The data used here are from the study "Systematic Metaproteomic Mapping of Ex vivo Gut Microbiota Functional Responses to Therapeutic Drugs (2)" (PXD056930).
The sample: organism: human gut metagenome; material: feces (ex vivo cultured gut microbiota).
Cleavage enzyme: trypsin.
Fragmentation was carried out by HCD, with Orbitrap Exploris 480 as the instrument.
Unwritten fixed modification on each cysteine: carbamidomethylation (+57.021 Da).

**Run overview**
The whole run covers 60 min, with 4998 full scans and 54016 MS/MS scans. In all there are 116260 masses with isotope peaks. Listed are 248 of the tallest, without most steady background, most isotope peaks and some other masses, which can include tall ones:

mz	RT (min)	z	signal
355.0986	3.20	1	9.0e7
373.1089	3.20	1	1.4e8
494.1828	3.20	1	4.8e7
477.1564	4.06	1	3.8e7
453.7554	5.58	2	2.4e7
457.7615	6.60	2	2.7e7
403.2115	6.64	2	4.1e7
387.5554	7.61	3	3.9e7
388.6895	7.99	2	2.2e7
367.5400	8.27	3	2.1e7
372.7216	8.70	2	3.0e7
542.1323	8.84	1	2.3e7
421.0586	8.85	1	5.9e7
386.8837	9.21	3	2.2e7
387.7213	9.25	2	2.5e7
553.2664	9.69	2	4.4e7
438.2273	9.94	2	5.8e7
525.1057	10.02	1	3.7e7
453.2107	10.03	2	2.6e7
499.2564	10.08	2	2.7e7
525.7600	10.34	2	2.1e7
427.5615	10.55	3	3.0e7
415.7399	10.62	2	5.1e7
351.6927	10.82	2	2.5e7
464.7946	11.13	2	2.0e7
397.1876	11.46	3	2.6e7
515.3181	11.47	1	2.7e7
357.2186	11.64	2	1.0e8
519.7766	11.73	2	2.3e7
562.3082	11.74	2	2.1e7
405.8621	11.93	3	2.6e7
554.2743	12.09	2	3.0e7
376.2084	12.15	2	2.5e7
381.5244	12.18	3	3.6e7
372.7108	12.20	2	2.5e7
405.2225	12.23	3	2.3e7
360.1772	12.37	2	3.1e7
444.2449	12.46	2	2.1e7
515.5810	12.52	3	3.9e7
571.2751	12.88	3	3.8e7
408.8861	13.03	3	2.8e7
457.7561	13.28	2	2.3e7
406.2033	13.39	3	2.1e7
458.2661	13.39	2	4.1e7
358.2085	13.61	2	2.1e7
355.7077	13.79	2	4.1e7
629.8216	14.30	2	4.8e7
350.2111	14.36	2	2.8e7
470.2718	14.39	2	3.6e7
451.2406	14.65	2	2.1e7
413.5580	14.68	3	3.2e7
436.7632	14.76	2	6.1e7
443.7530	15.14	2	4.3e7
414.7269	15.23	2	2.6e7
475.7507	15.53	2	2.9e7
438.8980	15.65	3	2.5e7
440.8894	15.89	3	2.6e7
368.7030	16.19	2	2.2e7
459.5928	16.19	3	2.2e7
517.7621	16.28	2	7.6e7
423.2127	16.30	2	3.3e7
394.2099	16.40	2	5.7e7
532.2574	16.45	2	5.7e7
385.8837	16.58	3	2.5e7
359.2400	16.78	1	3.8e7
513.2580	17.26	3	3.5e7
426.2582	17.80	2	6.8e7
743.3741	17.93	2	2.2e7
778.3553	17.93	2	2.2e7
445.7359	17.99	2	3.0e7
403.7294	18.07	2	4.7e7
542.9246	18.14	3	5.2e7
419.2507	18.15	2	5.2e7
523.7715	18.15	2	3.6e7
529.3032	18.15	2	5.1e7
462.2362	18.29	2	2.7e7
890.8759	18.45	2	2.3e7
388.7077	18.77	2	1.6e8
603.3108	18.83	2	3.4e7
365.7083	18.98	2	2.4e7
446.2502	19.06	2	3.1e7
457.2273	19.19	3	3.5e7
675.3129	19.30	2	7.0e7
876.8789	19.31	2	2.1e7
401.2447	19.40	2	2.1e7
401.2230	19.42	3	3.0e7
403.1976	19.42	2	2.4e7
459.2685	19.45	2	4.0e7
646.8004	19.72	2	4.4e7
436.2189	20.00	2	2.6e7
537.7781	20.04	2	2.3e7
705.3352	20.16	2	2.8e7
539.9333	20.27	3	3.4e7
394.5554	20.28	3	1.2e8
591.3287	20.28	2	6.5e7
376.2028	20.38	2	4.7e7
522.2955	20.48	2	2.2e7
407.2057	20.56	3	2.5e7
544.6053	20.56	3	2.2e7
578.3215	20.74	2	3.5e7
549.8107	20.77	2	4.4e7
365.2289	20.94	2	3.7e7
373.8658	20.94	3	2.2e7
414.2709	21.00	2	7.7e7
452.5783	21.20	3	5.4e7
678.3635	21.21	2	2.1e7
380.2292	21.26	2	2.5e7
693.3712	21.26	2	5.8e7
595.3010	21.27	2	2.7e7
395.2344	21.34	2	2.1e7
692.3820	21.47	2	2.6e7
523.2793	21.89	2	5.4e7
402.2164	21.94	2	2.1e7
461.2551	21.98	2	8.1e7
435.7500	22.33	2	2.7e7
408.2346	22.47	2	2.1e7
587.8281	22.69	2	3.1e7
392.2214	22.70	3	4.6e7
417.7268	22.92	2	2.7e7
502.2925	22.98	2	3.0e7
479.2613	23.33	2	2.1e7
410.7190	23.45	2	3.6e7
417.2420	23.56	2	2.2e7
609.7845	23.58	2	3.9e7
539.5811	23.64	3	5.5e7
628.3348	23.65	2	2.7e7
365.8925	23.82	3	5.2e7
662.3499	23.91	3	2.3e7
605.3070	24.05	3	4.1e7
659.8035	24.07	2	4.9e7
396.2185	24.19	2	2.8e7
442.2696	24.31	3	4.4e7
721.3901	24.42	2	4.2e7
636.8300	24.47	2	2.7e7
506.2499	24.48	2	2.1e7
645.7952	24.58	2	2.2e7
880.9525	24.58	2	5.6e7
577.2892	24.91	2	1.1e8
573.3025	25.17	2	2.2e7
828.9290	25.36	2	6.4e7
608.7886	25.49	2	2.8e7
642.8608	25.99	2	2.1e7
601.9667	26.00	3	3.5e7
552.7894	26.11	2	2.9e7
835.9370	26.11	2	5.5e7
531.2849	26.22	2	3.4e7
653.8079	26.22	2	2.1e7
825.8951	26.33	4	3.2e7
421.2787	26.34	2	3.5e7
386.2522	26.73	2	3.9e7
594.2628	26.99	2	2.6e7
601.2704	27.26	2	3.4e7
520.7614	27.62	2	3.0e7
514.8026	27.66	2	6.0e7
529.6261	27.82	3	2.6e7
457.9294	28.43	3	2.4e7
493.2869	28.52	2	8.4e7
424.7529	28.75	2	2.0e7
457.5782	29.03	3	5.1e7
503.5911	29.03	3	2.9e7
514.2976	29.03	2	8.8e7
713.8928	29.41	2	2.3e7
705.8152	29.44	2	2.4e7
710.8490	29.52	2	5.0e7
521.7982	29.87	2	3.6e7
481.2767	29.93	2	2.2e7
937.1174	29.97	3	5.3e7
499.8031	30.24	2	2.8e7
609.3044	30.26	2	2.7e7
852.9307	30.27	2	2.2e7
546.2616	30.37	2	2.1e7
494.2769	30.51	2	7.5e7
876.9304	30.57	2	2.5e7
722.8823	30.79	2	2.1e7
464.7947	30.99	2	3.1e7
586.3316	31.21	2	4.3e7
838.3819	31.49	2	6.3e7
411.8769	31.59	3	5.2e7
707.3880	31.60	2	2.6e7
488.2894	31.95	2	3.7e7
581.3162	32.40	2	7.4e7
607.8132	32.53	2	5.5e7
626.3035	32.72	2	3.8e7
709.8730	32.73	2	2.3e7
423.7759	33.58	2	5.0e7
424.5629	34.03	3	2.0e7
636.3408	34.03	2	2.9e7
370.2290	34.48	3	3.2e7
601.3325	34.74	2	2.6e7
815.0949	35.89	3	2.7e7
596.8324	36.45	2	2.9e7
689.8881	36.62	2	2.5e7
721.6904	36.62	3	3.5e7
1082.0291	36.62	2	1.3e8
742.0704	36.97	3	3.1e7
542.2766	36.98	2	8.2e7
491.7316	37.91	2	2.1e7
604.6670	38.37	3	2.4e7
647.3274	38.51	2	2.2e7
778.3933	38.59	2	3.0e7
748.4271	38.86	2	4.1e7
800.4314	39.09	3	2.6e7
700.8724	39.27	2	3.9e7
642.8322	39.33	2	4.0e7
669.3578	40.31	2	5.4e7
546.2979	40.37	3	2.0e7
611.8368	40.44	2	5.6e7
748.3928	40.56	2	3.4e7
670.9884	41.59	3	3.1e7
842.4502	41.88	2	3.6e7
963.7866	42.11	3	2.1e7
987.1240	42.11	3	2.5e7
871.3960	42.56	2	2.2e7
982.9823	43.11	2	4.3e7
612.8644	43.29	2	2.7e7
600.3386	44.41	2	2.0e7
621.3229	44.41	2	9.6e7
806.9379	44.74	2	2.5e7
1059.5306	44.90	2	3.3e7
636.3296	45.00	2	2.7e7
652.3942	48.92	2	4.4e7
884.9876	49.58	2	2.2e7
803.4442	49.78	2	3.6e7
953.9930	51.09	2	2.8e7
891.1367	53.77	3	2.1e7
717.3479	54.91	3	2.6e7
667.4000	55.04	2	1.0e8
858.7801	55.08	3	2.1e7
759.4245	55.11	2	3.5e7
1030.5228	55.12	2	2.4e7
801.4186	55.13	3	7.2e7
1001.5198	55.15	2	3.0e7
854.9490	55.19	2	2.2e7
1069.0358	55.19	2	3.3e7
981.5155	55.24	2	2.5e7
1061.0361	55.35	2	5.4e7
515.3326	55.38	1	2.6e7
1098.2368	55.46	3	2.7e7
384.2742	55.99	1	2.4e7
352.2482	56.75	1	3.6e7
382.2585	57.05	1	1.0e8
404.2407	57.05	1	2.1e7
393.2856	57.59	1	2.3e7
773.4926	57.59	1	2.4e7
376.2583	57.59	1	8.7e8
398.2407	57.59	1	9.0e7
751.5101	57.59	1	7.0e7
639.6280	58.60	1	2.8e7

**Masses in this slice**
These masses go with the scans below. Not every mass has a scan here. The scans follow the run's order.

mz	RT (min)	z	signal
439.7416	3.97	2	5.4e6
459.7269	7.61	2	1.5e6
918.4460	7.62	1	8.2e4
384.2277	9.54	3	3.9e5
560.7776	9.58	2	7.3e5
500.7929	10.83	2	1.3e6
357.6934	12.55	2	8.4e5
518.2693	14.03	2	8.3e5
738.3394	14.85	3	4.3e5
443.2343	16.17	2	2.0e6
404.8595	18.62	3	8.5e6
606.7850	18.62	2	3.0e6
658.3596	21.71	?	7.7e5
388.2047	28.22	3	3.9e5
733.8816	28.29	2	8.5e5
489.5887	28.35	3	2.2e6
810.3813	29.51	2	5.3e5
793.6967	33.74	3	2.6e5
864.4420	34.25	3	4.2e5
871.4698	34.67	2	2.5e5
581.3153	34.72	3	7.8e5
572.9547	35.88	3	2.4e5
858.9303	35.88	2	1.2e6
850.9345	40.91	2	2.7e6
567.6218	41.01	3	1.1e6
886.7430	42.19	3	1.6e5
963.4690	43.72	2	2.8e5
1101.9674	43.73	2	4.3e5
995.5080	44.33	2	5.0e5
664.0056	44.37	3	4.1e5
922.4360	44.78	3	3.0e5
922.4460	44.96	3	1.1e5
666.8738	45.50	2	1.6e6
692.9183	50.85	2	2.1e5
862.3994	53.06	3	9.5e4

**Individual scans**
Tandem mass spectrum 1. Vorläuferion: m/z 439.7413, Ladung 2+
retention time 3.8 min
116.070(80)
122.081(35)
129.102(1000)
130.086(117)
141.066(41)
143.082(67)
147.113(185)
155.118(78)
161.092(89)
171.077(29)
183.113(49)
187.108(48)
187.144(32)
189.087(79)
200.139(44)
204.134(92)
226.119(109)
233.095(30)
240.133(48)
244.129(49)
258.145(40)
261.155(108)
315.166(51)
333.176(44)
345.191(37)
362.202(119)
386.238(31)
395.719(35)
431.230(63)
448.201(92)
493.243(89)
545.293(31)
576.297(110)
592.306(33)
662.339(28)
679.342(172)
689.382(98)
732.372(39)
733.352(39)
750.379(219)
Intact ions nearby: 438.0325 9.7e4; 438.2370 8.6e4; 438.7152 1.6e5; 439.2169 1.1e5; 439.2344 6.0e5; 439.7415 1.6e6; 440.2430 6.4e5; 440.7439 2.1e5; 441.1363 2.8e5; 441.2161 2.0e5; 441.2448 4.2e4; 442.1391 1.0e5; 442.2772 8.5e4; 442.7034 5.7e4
Explained peaks: 129.10 (y1-H2O); 750.38 (y7); 147.11 (y1); 679.34 (y6); 362.20 (y3); 130.09 (y1-NH3); 261.16 (y2); 493.24 (y4); 431.23 (parent-NH3^2); 244.13 (y2-NH3); 183.11 (b2-NH3); 240.13 (internal-ASV-H2O); 200.14 (b2); 258.15 (internal-ASV); 732.37 (b7); 733.35 (y7-NH3); 592.31 (y5); 386.24 (b4)
Possible identities:
* KASVMTNK | 99%

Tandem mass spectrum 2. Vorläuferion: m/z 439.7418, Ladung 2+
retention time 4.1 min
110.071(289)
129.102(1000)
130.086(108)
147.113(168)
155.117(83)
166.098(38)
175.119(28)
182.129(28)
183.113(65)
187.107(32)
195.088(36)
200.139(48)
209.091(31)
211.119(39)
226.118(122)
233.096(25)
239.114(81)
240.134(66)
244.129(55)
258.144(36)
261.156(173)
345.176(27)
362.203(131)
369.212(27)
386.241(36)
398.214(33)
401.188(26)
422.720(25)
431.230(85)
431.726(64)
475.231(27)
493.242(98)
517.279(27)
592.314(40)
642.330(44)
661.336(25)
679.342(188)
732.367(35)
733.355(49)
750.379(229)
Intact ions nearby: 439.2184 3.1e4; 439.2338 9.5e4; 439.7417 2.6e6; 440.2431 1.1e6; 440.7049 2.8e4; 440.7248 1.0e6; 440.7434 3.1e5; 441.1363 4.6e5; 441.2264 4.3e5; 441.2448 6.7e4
The same precursor as scan 1 and at about the same time. The peaks in common include that scan's b7, y1, y2, y3, y4, y5, y6 and y7.
Explained peaks: 129.10 (y1-H2O); 750.38 (y7); 679.34 (y6); 261.16 (y2); 147.11 (y1); 362.20 (y3); 130.09 (y1-NH3); 493.24 (y4); 431.23 (parent-NH3^2); 240.13 (internal-ASV-H2O); 183.11 (b2-NH3); 244.13 (y2-NH3); 733.36 (y7-NH3); 200.14 (b2); 592.31 (y5); 258.14 (internal-ASV); 386.24 (b4); 732.37 (b7); 187.11 (internal-SV); 182.13 (b2-H2O); 475.23 (y4-H2O); 517.28 (b5); 345.18 (y3-NH3); 369.21 (b4-NH3); 233.10 (internal-MT); 661.34 (y6-H2O)
Possible identities:
* KASVMTNK | 99%

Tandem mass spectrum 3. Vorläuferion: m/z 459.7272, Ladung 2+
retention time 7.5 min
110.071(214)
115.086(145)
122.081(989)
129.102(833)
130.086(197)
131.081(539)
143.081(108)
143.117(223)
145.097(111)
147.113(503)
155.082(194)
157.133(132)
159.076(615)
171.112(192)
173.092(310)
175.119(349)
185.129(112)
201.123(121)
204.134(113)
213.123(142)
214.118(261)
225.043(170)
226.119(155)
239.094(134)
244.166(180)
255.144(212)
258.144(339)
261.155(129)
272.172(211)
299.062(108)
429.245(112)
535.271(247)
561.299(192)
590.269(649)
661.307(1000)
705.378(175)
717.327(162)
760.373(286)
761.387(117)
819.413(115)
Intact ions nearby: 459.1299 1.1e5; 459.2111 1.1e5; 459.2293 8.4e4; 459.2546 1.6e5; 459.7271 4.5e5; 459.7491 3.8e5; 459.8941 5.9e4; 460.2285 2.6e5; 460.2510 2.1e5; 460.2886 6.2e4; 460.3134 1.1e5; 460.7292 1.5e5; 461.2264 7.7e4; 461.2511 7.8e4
Explained peaks: 661.31 (y6); 590.27 (y5); 159.08 (b2); 131.08 (a2); 175.12 (y1); 258.14 (b3); 760.37 (y7); 255.14 (y2-NH3); 272.17 (y2)
Possible identities:
* SAVAGCTPR | 99%

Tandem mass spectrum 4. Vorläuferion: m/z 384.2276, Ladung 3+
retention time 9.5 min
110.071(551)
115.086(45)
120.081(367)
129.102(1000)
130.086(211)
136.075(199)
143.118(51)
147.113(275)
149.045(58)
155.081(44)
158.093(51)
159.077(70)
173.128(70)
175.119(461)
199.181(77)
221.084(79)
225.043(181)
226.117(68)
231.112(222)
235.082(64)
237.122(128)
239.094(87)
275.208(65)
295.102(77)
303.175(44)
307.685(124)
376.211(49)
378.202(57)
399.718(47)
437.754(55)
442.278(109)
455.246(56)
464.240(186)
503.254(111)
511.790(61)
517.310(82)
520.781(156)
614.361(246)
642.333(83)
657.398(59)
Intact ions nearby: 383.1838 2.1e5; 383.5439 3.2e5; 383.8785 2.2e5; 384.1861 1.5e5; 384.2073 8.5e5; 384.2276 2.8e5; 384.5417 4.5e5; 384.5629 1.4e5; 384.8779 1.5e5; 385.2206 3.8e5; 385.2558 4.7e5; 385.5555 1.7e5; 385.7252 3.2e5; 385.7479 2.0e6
Explained peaks: 110.07 (Imm-H); 175.12 (y1); 614.36 (y5); 307.69 (y5^2); 517.31 (y4); 511.79 (y9^2); 455.25 (y8^2); 158.09 (y1-NH3); 376.21 (y6^2)
Possible identities:
* KLSAHPQTIR | 99%

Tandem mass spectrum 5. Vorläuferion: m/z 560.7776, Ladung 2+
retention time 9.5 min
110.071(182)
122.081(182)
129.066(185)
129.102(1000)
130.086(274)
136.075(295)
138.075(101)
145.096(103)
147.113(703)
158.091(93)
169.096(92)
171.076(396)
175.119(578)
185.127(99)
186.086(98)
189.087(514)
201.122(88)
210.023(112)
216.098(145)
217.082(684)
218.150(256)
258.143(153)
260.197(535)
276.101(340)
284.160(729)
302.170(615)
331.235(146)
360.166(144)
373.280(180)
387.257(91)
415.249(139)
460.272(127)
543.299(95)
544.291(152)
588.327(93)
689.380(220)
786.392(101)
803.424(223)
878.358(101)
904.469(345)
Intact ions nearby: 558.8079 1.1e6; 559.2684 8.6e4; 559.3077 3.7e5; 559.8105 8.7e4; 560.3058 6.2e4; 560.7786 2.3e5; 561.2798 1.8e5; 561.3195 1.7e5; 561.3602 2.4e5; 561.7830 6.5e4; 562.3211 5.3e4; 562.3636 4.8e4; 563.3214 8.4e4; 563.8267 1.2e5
Explained peaks: 129.10 (y1-H2O); 147.11 (y1); 217.08 (b2); 189.09 (a2); 904.47 (y8); 130.09 (y1-NH3); 218.15 (y2); 803.42 (y7); 689.38 (y6); 331.24 (y3); 460.27 (y4); 786.39 (y7-NH3); 588.33 (y5); 201.12 (y2-NH3)
Possible identities:
* TDTNTQELAK | 99%

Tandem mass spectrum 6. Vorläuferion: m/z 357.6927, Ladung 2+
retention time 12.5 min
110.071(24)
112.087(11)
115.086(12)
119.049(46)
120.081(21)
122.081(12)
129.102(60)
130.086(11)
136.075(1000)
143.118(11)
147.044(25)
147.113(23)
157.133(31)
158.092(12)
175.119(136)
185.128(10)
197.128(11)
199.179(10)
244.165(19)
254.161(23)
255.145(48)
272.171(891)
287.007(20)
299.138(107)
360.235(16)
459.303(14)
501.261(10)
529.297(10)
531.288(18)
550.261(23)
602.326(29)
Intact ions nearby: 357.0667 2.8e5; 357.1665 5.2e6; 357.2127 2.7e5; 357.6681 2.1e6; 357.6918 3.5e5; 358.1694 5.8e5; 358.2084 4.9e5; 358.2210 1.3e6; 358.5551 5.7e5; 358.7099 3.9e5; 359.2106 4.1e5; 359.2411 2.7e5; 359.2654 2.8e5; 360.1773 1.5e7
Explained peaks: 299.14 (b3); 129.10 (y1-H2O); 550.26 (b6-H2O); 147.11 (y1); 244.17 (y2); 130.09 (y1-NH3)
Possible identities:
* NPSTAPK | 85%

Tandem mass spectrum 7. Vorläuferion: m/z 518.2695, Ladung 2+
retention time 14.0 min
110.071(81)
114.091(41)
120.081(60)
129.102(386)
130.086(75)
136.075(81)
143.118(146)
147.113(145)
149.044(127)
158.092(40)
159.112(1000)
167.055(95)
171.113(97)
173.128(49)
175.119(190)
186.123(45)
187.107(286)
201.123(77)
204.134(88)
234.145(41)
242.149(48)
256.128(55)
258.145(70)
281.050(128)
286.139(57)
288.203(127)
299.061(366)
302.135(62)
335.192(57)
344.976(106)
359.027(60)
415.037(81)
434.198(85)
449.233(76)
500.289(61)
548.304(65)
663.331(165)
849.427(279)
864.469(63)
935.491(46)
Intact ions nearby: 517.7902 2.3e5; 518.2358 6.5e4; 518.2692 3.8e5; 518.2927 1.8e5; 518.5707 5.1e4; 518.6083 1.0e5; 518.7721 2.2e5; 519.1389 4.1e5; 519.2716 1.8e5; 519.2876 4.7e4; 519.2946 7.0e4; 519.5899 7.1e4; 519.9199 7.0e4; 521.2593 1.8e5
Explained peaks: 159.11 (a2); 129.10 (y1-H2O); 187.11 (b2); 849.43 (y8); 663.33 (y6); 147.11 (y1); 449.23 (y4); 130.09 (y1-NH3); 548.30 (y5); 302.14 (internal-SVD); 335.19 (y3); 256.13 (b3-H2O); 234.15 (y2)
Possible identities:
* SVSVDVNTSK | 99%

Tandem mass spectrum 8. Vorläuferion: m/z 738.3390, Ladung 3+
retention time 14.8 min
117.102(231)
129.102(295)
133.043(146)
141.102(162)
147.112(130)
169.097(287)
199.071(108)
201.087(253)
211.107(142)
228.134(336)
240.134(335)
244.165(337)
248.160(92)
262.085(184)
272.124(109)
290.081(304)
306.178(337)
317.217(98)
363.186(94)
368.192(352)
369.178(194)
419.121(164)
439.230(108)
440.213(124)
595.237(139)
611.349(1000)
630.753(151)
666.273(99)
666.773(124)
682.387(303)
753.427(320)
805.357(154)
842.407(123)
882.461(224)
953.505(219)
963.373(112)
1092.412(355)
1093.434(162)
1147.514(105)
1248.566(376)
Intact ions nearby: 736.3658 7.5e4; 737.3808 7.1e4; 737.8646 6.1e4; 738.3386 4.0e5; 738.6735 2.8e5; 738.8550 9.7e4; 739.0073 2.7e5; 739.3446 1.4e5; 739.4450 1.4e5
Explained peaks: 611.35 (y6); 1092.41 (b9); 368.19 (internal-PAAQ); 244.17 (y2); 306.18 (y6^2); 240.13 (internal-PAA); 753.43 (y8); 290.08 (b2); 682.39 (y7); 129.10 (y1-H2O); 169.10 (internal-PA); 201.09 (internal-AE); 882.46 (y9); 953.51 (y10); 369.18 (internal-EPAA); 262.09 (a2); 419.12 (b3); 141.10 (internal-PA-CO); 630.75 (b11^2); 133.04 (a1); 595.24 (b10^2); 147.11 (y1); 666.77 (b12^2 isotope); 440.21 (internal-PAAEA); 963.37 (b8); 272.12 (internal-AAE); 666.27 (b12^2)
Possible identities:
* CEESEKAEEPAAEAAPAAQPK | 99%

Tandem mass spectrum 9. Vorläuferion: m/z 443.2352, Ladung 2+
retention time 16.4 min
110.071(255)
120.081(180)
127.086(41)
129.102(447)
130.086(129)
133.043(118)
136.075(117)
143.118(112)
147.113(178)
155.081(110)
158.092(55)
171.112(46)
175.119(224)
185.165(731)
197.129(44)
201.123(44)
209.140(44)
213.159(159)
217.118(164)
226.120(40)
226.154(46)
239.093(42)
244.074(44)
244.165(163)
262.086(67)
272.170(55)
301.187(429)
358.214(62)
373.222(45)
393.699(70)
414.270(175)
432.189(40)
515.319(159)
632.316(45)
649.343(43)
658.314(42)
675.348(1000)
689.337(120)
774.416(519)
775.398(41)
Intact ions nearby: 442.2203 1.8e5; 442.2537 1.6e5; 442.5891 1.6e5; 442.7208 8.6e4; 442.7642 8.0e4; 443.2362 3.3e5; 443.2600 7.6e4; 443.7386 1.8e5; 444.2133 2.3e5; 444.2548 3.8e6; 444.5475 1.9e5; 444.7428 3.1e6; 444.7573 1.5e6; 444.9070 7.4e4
Explained peaks: 175.12 (y1); 689.34 (y7); 393.70 (y8^2); 272.17 (y2); 158.09 (y1-NH3); 226.15 (a3); 632.32 (y6); 197.13 (b2)
Possible identities:
* VPGAASMPR | 90%

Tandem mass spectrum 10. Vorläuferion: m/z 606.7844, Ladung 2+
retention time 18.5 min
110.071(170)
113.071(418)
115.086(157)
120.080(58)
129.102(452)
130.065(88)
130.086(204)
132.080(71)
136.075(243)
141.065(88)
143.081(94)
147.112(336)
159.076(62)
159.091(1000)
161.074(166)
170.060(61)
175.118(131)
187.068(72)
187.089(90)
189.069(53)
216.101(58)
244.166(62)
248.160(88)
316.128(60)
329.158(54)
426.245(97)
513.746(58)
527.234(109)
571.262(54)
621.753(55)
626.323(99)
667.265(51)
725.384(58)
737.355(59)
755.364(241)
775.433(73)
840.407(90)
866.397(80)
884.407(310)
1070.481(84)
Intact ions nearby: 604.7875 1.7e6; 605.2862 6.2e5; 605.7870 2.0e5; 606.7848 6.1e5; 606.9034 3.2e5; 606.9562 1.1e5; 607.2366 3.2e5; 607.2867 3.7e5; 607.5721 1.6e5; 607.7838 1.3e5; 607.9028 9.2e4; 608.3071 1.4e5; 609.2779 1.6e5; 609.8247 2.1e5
Explained peaks: 159.09 (Imm-W); 129.10 (y1-H2O); 147.11 (y1); 136.08 (Imm-Y); 130.09 (y1-NH3); 840.41 (y7); 248.16 (y2); 187.07 (b2); 159.08 (a2); 725.38 (y6); 513.75 (y8^2); 571.26 (y9^2)
Possible identities:
* ADWDKDAYTK | 90%

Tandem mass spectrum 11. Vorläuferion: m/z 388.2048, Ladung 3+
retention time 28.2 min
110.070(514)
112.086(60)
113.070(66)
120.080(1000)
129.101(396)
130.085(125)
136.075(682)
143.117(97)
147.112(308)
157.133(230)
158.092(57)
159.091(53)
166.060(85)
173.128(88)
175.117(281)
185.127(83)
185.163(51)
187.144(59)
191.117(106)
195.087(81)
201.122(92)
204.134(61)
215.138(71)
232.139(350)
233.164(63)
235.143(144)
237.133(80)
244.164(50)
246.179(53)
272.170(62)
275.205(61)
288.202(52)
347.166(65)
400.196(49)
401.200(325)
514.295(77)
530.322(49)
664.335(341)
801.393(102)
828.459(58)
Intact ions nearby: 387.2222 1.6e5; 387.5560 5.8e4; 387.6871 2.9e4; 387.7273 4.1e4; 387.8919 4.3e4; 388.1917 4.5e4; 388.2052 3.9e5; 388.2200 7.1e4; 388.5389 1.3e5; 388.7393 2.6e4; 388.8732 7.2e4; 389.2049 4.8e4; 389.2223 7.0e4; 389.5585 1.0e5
Explained peaks: 120.08 (Imm-F); 136.08 (Imm-Y); 110.07 (Imm-H); 232.14 (y2); 664.34 (y6); 401.20 (y7^2); 175.12 (y1); 235.14 (a2); 801.39 (y7); 195.09 (internal-HG); 237.13 (internal-VH); 347.17 (y3); 112.09 (Imm-R-NH3); 158.09 (y1-NH3); 400.20 (internal-YVH)
Possible identities:
* VYVHGFLDGR | 99%

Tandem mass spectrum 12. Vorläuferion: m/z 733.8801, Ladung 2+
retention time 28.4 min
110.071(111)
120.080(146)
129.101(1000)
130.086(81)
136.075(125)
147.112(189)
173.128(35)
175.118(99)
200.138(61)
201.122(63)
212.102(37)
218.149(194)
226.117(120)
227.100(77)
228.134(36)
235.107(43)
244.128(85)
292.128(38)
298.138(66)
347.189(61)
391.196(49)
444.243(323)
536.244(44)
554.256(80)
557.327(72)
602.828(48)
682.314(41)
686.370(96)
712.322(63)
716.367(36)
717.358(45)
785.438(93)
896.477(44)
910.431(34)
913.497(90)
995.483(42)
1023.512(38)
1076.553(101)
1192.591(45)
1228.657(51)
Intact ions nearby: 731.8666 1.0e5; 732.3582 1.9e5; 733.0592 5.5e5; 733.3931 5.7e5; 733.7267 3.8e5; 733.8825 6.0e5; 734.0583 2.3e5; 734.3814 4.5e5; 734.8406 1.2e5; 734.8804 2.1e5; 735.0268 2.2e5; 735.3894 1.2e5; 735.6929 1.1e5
Explained peaks: 129.10 (y1-H2O); 444.24 (y4); 218.15 (y2); 147.11 (y1); 120.08 (Imm-F); 136.08 (Imm-Y); 1076.55 (y9); 686.37 (y6); 785.44 (y7); 913.50 (y8); 244.13 (internal-DK); 130.09 (y1-NH3); 554.26 (b4); 227.10 (internal-PE); 557.33 (y5); 298.14 (internal-PEA); 201.12 (y2-NH3); 347.19 (y3); 200.14 (y2-H2O); 391.20 (b3); 602.83 (y10^2); 896.48 (y8-NH3); 536.24 (b4-H2O); 235.11 (a2); 682.31 (b5); 1023.51 (b8); 292.13 (internal-YQ); 228.13 (internal-QV); 910.43 (b7)
Possible identities:
* FDKYQVELPEAK | 99%

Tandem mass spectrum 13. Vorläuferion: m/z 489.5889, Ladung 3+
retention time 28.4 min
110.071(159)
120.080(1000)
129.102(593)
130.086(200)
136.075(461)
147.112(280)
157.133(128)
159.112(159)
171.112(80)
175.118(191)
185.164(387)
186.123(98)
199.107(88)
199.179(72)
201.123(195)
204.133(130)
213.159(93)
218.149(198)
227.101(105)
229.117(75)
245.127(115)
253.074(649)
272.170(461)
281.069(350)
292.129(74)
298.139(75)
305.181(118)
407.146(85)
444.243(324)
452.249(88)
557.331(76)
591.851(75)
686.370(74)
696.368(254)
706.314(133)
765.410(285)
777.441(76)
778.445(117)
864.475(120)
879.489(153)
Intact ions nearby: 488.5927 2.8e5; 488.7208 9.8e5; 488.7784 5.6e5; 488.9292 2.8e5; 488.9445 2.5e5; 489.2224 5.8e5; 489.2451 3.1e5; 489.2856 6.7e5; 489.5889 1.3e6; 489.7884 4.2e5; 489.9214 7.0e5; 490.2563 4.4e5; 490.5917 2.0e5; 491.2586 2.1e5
Same neutral mass as scan 12, in a different charge state and at about the same time. Shared peaks include scan 12's y1, y2, y4, y5 and y6.
Explained peaks: 120.08 (Imm-F); 129.10 (y1-H2O); 136.08 (Imm-Y); 444.24 (y4); 147.11 (y1); 130.09 (y1-NH3); 218.15 (y2); 201.12 (y2-NH3); 557.33 (y5); 298.14 (internal-PEA); 686.37 (y6)
Possible identities:
* FDKYQVELPEAK | 90%

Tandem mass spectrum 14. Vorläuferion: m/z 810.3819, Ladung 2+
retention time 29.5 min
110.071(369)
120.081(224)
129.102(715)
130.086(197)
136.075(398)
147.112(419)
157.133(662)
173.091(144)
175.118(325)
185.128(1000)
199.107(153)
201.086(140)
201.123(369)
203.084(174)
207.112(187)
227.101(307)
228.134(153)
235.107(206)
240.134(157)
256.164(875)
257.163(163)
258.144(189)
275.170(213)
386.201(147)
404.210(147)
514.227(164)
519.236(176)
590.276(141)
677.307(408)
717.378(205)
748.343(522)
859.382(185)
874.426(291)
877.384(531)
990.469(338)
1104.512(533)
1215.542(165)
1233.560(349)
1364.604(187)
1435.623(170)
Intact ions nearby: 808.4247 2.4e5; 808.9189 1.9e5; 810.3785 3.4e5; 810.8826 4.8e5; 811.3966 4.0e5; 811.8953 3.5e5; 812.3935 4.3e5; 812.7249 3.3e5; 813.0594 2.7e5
Explained peaks: 185.13 (b2); 256.16 (b3); 129.10 (y1-H2O); 157.13 (a2); 1104.51 (y10); 877.38 (y8); 748.34 (y7); 147.11 (y1); 677.31 (y6); 1233.56 (y11); 990.47 (y9); 275.17 (y2); 130.09 (y1-NH3); 258.14 (y2-NH3); 1364.60 (y12); 859.38 (y8-H2O); 519.24 (y4); 203.08 (internal-AM); 1435.62 (y13); 1215.54 (y11-H2O); 228.13 (internal-NL); 386.20 (y3-H2O); 404.21 (y3); 173.09 (internal-EA-CO); 590.28 (y5); 201.09 (internal-EA)
Possible identities:
* ALAMENLEASADEQK | 99%

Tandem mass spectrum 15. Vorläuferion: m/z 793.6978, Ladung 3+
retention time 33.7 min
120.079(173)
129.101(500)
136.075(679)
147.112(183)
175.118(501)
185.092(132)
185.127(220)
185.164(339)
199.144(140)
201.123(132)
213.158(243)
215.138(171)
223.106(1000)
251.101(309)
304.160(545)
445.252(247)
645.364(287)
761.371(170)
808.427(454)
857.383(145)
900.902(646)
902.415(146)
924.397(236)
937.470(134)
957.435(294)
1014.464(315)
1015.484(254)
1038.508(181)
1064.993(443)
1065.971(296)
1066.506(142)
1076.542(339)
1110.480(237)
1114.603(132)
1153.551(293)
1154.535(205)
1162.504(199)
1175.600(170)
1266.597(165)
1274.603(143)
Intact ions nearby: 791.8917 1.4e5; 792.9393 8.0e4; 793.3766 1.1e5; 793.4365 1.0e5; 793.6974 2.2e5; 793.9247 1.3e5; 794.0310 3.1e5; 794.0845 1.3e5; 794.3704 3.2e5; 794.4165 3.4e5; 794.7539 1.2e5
Explained peaks: 223.11 (a2); 136.08 (Imm-Y); 900.90 (y14^2); 304.16 (y2); 175.12 (y1); 1064.99 (y17^2); 1014.46 (y16^2); 251.10 (b2); 957.44 (y15^2); 857.38 (y13^2); 201.12 (internal-LS)
Possible identities:
* SYTNLSEYRPESIEQYDER | 90%

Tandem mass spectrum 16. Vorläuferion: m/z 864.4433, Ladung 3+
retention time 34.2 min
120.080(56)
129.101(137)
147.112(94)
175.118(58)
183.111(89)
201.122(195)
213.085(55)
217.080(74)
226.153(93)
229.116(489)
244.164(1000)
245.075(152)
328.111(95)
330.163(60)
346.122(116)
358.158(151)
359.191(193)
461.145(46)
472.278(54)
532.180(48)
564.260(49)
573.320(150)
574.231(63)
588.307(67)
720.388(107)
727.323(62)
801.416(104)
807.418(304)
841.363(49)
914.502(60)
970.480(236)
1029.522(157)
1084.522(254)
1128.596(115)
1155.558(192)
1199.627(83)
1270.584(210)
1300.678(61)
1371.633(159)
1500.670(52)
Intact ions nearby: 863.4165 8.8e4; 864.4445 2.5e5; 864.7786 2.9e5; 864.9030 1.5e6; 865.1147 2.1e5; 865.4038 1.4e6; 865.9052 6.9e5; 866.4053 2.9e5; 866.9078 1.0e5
Explained peaks: 1029.52 (y9); 1128.60 (y10); 801.42 (y7); 1199.63 (y11); 588.31 (y5); 1300.68 (y12); 914.50 (y8); 175.12 (y1); 120.08 (Imm-F)
Possible identities:
* KSQIFSTAADNQTAVDINVVQGER | 90%

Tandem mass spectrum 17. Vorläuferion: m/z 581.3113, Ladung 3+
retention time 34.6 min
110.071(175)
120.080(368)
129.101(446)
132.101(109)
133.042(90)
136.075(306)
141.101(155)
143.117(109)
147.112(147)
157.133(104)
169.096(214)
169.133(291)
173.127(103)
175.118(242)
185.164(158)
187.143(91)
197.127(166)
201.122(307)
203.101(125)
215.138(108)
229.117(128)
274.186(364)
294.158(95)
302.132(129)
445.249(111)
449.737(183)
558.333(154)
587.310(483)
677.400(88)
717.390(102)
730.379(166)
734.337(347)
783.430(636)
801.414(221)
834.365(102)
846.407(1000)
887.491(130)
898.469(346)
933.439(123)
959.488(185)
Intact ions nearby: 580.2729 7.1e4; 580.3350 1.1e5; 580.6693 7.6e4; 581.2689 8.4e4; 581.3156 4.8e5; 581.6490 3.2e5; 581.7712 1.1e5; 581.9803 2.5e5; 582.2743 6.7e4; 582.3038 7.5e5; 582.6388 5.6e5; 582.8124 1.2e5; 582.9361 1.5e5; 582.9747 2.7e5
Explained peaks: 846.41 (b7); 783.43 (y7); 587.31 (y5); 274.19 (y2); 175.12 (y1); 959.49 (b8); 294.16 (y5^2); 133.04 (Imm-C(cam))
Possible identities:
* RLLSTCDIPVPTDVR | 90%

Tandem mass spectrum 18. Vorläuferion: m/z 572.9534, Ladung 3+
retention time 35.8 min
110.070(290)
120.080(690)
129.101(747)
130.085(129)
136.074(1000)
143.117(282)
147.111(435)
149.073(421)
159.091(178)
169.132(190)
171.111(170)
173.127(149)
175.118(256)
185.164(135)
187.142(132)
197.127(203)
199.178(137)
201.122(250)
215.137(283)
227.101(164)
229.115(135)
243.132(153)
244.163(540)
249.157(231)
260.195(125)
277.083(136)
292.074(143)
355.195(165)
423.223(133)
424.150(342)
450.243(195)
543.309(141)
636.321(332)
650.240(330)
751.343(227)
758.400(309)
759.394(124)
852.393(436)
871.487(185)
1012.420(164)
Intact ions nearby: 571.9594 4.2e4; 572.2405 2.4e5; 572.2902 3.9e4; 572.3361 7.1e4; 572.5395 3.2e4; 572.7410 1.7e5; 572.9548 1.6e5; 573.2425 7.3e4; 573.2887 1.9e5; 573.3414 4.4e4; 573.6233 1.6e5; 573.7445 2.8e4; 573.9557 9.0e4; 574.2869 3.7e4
Explained peaks: 129.10 (y1-H2O); 120.08 (Imm-F); 244.16 (y2); 147.11 (y1); 424.15 (b3); 650.24 (b5); 758.40 (y7); 871.49 (y8); 355.20 (y3-H2O); 543.31 (y5); 277.08 (b2); 423.22 (internal-PEPV); 130.09 (y1-NH3)
Possible identities:
* M[Oxidation]EFPEPVISQAVEPK | 99%
Likely co-fragmented peptide: MCTDWFAGR (2+, m/z 572.24): 175.12 (y1); 292.07 (b2); 450.24 (y4); 636.32 (y5); 751.34 (y6); 852.39 (y7); 1012.42 (y8)

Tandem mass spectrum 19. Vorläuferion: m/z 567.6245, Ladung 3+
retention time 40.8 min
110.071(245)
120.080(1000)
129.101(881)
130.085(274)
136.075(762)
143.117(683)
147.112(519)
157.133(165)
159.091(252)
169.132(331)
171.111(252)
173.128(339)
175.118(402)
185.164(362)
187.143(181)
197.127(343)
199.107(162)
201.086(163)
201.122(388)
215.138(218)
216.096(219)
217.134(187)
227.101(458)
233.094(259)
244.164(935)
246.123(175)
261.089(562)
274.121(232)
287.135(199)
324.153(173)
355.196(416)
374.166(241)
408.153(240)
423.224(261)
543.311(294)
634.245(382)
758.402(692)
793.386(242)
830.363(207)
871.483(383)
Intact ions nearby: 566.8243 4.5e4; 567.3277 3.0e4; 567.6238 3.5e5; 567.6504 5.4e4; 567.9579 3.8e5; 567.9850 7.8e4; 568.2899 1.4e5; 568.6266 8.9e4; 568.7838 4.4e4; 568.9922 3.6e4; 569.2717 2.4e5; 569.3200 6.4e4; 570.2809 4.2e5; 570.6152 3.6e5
Relative to scan 18, this peptide measures about 15.99 Da lighter. The peaks in common include scan 18's y1, y2, y5, y7 and y8. Moved by the same mass: scan 18's b2 to 261.09, b3 to 408.15, b5 to 634.25.
Explained peaks: 120.08 (Imm-F); 244.16 (y2); 129.10 (y1-H2O); 758.40 (y7); 143.12 (internal-AV-CO); 261.09 (b2); 147.11 (y1); 227.10 (internal-PE); 355.20 (y3-H2O); 201.12 (internal-IS); 871.48 (y8); 634.25 (b5); 197.13 (internal-PV); 173.13 (internal-IS-CO); 169.13 (internal-PV-CO); 543.31 (y5); 130.09 (y1-NH3); 423.22 (internal-PEPV); 233.09 (a2); 171.11 (internal-AV); 374.17 (internal-EFP); 408.15 (b3); 216.10 (internal-SQ); 830.36 (b7); 287.14 (internal-SQA); 324.15 (internal-PEP); 199.11 (internal-PE-CO)
Possible identities:
* MEFPEPVISQAVEPK | 99%

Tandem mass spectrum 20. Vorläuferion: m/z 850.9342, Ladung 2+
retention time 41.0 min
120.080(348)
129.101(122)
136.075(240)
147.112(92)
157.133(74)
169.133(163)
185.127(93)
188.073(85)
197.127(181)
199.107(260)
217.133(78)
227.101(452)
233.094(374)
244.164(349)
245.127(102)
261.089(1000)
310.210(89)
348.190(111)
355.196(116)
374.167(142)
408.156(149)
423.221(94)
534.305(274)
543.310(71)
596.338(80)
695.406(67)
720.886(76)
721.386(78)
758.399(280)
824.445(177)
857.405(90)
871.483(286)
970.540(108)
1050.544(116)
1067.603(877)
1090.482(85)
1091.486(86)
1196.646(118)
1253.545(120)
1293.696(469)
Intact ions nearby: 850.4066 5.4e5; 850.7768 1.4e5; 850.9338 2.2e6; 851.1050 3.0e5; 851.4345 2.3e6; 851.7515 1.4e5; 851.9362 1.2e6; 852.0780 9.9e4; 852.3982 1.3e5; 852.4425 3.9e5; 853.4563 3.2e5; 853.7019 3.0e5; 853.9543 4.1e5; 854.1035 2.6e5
The same neutral mass as scan 19, at another charge and at about the same time. Shared peaks include that scan's b2, b3, y1, y2, y5, y7 and y8.
Explained peaks: 261.09 (b2); 1067.60 (y10); 1293.70 (y12); 227.10 (internal-PE); 233.09 (a2); 244.16 (y2); 120.08 (Imm-F); 871.48 (y8); 758.40 (y7); 534.31 (y10^2); 199.11 (internal-PE-CO); 197.13 (internal-PV); 169.13 (internal-PV-CO); 408.16 (b3); 374.17 (internal-EFP); 129.10 (y1-H2O); 1196.65 (y11); 355.20 (y3-H2O); 245.13 (internal-FP); 423.22 (internal-PEPV); 147.11 (y1); 310.21 (internal-PVI); 596.34 (internal-PVISQA); 217.13 (internal-FP-CO); 721.39 (y13^2 isotope); 720.89 (y13^2); 543.31 (y5)
Possible identities:
* MEFPEPVISQAVEPK | 99%

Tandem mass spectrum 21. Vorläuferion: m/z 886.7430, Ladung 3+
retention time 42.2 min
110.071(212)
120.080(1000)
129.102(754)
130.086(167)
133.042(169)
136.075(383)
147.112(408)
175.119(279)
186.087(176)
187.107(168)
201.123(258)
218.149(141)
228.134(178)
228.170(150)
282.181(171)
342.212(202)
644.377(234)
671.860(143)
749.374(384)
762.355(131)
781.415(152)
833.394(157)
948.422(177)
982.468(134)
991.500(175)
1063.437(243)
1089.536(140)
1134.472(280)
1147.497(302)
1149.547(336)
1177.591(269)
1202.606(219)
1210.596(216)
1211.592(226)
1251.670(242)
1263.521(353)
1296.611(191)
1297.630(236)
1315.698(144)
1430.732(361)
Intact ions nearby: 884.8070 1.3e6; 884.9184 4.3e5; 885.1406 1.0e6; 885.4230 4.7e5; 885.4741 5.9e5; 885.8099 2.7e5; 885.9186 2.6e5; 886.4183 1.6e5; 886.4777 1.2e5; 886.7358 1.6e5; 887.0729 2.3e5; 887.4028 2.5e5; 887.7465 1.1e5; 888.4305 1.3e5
Explained peaks: 120.08 (Imm-F); 129.10 (y1-H2O); 147.11 (y1); 136.08 (Imm-Y); 1263.52 (y11); 1149.55 (b10); 1134.47 (y10); 1063.44 (y9); 644.38 (b6); 1296.61 (b11); 948.42 (y8); 282.18 (internal-PAI); 130.09 (y1-NH3); 833.39 (y7); 762.36 (y6)
Possible identities:
* KYAPAIFQDDFVEADDAEDEEIK | 90%

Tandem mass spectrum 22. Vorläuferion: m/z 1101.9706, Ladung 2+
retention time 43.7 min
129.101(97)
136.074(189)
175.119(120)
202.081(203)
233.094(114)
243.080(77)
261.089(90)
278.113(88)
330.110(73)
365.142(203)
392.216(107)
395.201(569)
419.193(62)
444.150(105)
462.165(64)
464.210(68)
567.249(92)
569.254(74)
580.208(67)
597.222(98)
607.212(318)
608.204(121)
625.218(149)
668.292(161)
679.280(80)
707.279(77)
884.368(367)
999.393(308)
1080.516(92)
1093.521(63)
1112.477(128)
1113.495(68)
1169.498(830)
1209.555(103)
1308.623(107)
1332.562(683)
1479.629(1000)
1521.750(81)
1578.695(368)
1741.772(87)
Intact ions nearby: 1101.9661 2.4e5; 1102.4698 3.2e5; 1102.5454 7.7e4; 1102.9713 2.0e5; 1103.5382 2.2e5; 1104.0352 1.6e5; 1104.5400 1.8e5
Explained peaks: 1479.63 (y13); 1169.50 (y11); 1332.56 (y12); 395.20 (y3); 1578.70 (y14); 884.37 (y8); 607.21 (b5-H2O); 999.39 (y9); 365.14 (internal-SNY); 202.08 (internal-SN); 136.07 (Imm-Y); 668.29 (y6); 625.22 (b5); 1112.48 (y10); 608.20 (b5-NH3); 175.12 (y1); 233.09 (a2); 444.15 (b4-H2O); 567.25 (y5); 261.09 (b2); 278.11 (internal-NY); 1741.77 (y15); 243.08 (b2-H2O); 330.11 (b3-H2O); 464.21 (internal-SNYV); 462.17 (b4)
Possible identities:
* EMSNYVFYGLDSETGDGYR | 99%

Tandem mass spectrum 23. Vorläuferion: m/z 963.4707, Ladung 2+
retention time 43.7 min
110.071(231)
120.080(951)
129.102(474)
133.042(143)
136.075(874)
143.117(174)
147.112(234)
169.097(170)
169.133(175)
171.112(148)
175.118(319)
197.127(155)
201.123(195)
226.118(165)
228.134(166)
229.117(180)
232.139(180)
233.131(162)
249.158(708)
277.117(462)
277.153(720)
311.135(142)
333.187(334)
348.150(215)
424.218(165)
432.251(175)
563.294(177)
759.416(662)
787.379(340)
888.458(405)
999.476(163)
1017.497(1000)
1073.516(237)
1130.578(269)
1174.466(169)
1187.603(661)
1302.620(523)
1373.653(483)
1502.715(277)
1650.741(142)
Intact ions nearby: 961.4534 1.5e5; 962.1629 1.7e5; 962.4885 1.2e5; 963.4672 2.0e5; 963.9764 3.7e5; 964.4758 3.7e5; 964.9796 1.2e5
Explained peaks: 1017.50 (y9); 120.08 (Imm-F); 136.08 (Imm-Y); 277.15 (b2); 249.16 (a2); 759.42 (y7); 1187.60 (y11); 1302.62 (y12); 1373.65 (y13); 277.12 (internal-FE); 888.46 (y8); 333.19 (y3); 175.12 (y1); 1502.72 (y14); 1130.58 (y10); 201.12 (internal-VT); 232.14 (y2); 563.29 (y5); 432.25 (y4); 169.13 (internal-PV-CO); 143.12 (internal-GI-CO); 424.22 (b3); 999.48 (y9-H2O); 197.13 (internal-PV); 171.11 (internal-GI); 311.14 (internal-YF)
Possible identities:
* LYFEADGIEEPVMVTGR | 99%

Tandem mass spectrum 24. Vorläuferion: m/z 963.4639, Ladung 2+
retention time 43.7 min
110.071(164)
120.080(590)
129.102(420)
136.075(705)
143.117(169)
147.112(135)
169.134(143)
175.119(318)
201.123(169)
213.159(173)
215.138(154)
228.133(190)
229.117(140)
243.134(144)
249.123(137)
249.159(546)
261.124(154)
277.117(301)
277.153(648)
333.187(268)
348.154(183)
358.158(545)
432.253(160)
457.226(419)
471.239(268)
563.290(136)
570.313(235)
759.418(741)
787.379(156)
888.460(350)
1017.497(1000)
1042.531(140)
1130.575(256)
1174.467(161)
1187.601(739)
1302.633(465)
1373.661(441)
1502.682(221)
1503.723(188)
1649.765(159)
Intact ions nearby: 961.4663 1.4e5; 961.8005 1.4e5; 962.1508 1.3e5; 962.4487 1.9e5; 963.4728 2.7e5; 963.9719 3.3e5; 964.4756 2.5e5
Same precursor as scan 23 and at about the same time. Shared peaks include scan 23's y5, y7, y8, y9, y10, y11, y12 and y13.
Explained peaks: 1017.50 (y9); 759.42 (y7); 1187.60 (y11); 136.08 (Imm-Y); 277.15 (b2); 120.08 (Imm-F); 249.16 (a2); 1302.63 (y12); 1373.66 (y13); 888.46 (y8); 175.12 (y1); 277.12 (internal-FE); 333.19 (y3); 1130.58 (y10); 1502.68 (y14); 348.15 (internal-FEA); 201.12 (internal-VT); 432.25 (y4); 1649.77 (y15); 215.14 (internal-IE-CO); 243.13 (internal-IE); 249.12 (internal-FE-CO); 563.29 (y5)
Possible identities:
* LYFEADGIEEPVMVTGR | 99%

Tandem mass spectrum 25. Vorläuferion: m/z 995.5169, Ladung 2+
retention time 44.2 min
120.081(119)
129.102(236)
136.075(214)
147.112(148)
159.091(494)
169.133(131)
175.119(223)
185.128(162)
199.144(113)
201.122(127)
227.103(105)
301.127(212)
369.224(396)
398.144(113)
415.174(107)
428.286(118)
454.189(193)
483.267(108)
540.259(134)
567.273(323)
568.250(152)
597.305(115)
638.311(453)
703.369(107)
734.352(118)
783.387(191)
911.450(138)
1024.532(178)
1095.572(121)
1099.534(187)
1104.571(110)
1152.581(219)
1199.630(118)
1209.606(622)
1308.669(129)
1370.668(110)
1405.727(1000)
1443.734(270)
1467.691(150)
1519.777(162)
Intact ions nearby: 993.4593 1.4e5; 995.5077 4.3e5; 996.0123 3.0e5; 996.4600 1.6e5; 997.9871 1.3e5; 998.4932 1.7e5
Explained peaks: 1405.73 (y13); 1209.61 (y11); 159.09 (Imm-W); 369.22 (y3); 567.27 (b5-H2O); 175.12 (y1); 1152.58 (y10); 301.13 (internal-WN); 783.39 (y6); 1024.53 (y8); 1519.78 (y14); 185.13 (internal-AL); 568.25 (b5-NH3); 911.45 (y7); 1308.67 (y12); 1095.57 (y9); 597.31 (y5); 483.27 (y4); 703.37 (y13^2); 415.17 (internal-WNN)
Possible identities:
* AVWNNPVGGALQWNNPPR | 90%

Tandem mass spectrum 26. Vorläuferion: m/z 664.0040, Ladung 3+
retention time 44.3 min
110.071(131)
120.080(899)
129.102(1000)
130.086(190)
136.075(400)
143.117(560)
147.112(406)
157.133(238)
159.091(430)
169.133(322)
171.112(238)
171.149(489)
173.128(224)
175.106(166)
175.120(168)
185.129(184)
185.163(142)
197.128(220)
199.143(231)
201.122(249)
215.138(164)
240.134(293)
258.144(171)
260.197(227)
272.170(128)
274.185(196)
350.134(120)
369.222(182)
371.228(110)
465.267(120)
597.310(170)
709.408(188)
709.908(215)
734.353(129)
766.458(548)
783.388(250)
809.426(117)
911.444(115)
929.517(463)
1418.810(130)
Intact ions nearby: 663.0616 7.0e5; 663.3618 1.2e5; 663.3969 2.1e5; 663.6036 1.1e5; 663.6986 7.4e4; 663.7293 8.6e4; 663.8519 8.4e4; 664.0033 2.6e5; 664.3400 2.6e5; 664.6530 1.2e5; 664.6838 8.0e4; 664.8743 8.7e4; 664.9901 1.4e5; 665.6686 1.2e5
The same neutral mass as scan 25, in a different charge state and at about the same time. Shared peaks include scan 25's y1, y3, y5, y6 and y7.
Explained peaks: 143.12 (a2); 159.09 (Imm-W); 783.39 (y6); 171.11 (b2); 369.22 (y3); 597.31 (y5); 175.12 (y1); 272.17 (y2); 911.44 (y7)
Possible identities:
* AVWNNPVGGALQWNNPPR | 90%

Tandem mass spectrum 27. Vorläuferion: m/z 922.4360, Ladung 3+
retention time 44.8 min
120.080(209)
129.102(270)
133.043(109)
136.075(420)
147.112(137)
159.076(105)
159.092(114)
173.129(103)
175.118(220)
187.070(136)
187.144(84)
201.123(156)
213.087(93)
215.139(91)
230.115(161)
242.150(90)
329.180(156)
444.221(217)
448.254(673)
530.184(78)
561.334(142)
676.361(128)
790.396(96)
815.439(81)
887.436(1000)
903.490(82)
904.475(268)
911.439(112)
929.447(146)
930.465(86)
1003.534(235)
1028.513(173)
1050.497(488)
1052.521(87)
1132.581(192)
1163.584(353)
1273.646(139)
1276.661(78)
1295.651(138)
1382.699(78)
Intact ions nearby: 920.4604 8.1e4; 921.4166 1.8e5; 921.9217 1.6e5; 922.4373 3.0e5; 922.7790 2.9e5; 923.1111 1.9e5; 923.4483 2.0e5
Explained peaks: 887.44 (y7); 1050.50 (y8); 136.08 (Imm-Y); 1163.58 (y9); 175.12 (y1); 444.22 (y7^2); 1028.51 (b11); 230.12 (b3); 201.12 (internal-TV); 329.18 (b4); 929.45 (b10); 187.07 (internal-GE); 911.44 (b10-H2O); 133.04 (Imm-C(cam)); 159.08 (b2); 173.13 (internal-TV-CO); 790.40 (y6); 1276.66 (y10)
Possible identities:
* TGAVVGEDTVVGEDCILYPNCVLER | 90%
Likely co-fragmented peptide: ETDNSYEVDIDLPGFK (2+, m/z 921.42): 147.11 (y1); 448.25 (y4); 561.33 (y5); 676.36 (y6); 904.48 (y8); 1003.53 (y9); 1132.58 (y10); 1295.65 (y11)

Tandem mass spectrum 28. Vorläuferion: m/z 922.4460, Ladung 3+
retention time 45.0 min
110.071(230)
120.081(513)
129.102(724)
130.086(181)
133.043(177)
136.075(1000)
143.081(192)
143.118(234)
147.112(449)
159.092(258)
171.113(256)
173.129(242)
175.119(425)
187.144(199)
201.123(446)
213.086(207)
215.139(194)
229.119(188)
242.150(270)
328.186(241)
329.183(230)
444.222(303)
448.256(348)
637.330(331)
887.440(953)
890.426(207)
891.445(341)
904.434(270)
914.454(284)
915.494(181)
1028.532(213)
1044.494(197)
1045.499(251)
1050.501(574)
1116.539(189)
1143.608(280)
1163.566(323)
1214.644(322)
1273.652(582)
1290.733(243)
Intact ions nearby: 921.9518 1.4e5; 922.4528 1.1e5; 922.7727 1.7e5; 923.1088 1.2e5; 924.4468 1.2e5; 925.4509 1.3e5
Same precursor as scan 27 and at about the same time. Shared peaks include that scan's b4, b11, y1, y7, y7^2, y8 and y9.
Explained peaks: 136.08 (Imm-Y); 887.44 (y7); 1050.50 (y8); 175.12 (y1); 1163.57 (y9); 444.22 (y7^2); 329.18 (b4); 1028.53 (b11); 133.04 (Imm-C(cam))
Possible identities:
* TGAVVGEDTVVGEDCILYPNCVLER | 90%

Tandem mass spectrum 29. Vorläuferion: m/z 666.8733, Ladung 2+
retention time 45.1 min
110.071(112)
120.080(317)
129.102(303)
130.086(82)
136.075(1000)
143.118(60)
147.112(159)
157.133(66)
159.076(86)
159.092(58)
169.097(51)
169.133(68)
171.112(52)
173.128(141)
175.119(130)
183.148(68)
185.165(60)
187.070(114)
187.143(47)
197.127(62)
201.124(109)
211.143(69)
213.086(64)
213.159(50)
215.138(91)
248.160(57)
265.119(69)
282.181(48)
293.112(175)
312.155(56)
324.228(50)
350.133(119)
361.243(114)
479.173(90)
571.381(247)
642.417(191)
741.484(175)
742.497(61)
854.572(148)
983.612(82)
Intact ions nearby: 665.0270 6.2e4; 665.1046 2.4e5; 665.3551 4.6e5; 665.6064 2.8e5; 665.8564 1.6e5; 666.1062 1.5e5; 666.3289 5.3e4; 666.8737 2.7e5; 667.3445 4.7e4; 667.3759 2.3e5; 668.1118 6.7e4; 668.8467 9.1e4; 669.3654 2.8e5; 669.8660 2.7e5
Explained peaks: 136.08 (Imm-Y); 129.10 (y1-H2O); 571.38 (y5); 642.42 (y6); 741.48 (y7); 293.11 (internal-YE); 147.11 (y1); 854.57 (y8); 350.13 (b3); 361.24 (y3); 187.07 (b2); 215.14 (internal-LT); 479.17 (b4); 159.08 (a2); 130.09 (y1-NH3); 983.61 (y9); 265.12 (internal-YE-CO); 211.14 (internal-PI); 183.15 (internal-PI-CO); 197.13 (internal-LT-H2O); 185.17 (internal-LV-CO); 143.12 (internal-VA-CO); 248.16 (y2); 171.11 (internal-VA); 169.10 (internal-AP); 213.16 (internal-LV); 324.23 (internal-PIL); 282.18 (internal-API); 187.14 (internal-LT-CO)
Possible identities:
* DAYELVAPILTK | 50%
* DAYELVAPLLTK | 50%

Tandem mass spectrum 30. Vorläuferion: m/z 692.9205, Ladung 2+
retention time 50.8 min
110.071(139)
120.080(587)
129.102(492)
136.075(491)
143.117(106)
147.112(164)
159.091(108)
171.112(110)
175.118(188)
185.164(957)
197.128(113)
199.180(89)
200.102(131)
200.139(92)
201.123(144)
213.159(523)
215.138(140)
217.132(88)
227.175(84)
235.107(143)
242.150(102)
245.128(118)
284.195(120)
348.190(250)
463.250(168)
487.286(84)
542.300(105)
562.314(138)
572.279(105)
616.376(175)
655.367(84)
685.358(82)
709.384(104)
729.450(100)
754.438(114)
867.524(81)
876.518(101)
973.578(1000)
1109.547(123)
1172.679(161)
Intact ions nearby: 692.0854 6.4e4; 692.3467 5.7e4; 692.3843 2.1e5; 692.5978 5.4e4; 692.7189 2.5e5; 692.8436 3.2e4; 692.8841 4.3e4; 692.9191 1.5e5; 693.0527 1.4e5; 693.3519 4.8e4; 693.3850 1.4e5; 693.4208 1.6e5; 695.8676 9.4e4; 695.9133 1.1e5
Explained peaks: 973.58 (y9); 185.16 (a2); 120.08 (Imm-F); 213.16 (b2); 175.12 (y1); 616.38 (y6); 1172.68 (y11); 200.10 (internal-AQ); 284.20 (b3); 245.13 (y2-NH3); 171.11 (internal-VA); 143.12 (internal-VA-CO); 876.52 (y8); 729.45 (y7); 199.18 (internal-LL-CO); 487.29 (y9^2); 227.18 (internal-LL)
Possible identities:
* LVAQPFIGLLASR | 95%
Likely co-fragmented peptide: VLGDKIQLVGDDLFVTNTK (3+, m/z 692.38): 147.11 (y1); 463.25 (y4); 562.31 (y5); 709.38 (y6); 754.44 (b7); 867.52 (b8); 1109.55 (y10)

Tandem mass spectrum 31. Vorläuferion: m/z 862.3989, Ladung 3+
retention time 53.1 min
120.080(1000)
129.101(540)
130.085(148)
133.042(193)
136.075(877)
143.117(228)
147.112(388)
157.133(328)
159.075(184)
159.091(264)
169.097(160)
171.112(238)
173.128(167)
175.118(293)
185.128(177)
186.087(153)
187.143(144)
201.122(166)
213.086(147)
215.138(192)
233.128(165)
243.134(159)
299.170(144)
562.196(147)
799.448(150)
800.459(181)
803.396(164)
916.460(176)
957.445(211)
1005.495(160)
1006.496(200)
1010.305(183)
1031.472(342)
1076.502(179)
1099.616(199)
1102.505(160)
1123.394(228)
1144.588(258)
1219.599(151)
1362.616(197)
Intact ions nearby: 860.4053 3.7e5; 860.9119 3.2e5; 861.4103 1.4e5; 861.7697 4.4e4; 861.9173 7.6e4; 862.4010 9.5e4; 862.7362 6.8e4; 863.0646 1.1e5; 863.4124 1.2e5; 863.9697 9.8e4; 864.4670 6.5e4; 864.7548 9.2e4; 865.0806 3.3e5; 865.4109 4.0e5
Explained peaks: 120.08 (Imm-F); 129.10 (y1-H2O); 147.11 (y1); 157.13 (a2); 159.09 (Imm-W); 133.04 (Imm-C(cam)); 1076.50 (y10); 185.13 (b2); 803.40 (y7); 130.09 (y1-NH3); 299.17 (b3)
Possible identities:
* AINASPAELFFTSCGSEADNWAVK | 60%

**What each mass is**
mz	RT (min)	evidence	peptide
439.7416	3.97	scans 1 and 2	KASVMTNK
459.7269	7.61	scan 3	SAVAGCTPR
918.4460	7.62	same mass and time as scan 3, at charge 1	SAVAGCTPR
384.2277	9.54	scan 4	KLSAHPQTIR
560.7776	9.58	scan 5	TDTNTQELAK
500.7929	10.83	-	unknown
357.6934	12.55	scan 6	NPSTAPK
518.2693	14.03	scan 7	SVSVDVNTSK
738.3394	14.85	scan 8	CEESEKAEEPAAEAAPAAQPK
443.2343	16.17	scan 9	VPGAASMPR
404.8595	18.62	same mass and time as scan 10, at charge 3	ADWDKDAYTK
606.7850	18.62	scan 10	ADWDKDAYTK
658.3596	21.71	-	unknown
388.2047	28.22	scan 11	VYVHGFLDGR
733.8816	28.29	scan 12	FDKYQVELPEAK
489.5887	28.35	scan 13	FDKYQVELPEAK
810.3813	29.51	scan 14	ALAMENLEASADEQK
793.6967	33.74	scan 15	SYTNLSEYRPESIEQYDER
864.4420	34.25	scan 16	KSQIFSTAADNQTAVDINVVQGER
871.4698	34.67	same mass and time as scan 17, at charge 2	RLLSTCDIPVPTDVR
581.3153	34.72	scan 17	RLLSTCDIPVPTDVR
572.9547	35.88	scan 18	M[Oxidation]EFPEPVISQAVEPK
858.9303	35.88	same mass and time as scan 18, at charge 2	M[Oxidation]EFPEPVISQAVEPK
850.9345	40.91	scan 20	MEFPEPVISQAVEPK
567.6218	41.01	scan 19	MEFPEPVISQAVEPK
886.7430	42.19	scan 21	KYAPAIFQDDFVEADDAEDEEIK
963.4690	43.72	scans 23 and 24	LYFEADGIEEPVMVTGR
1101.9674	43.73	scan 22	EMSNYVFYGLDSETGDGYR
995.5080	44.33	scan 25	AVWNNPVGGALQWNNPPR
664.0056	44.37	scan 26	AVWNNPVGGALQWNNPPR
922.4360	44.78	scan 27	TGAVVGEDTVVGEDCILYPNCVLER
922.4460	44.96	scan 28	TGAVVGEDTVVGEDCILYPNCVLER
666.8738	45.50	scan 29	DAYELVAPILTK (I or L uncertain)
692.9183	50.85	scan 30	LVAQPFIGLLASR
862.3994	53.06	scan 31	AINASPAELFFTSCGSEADNWAVK (uncertain)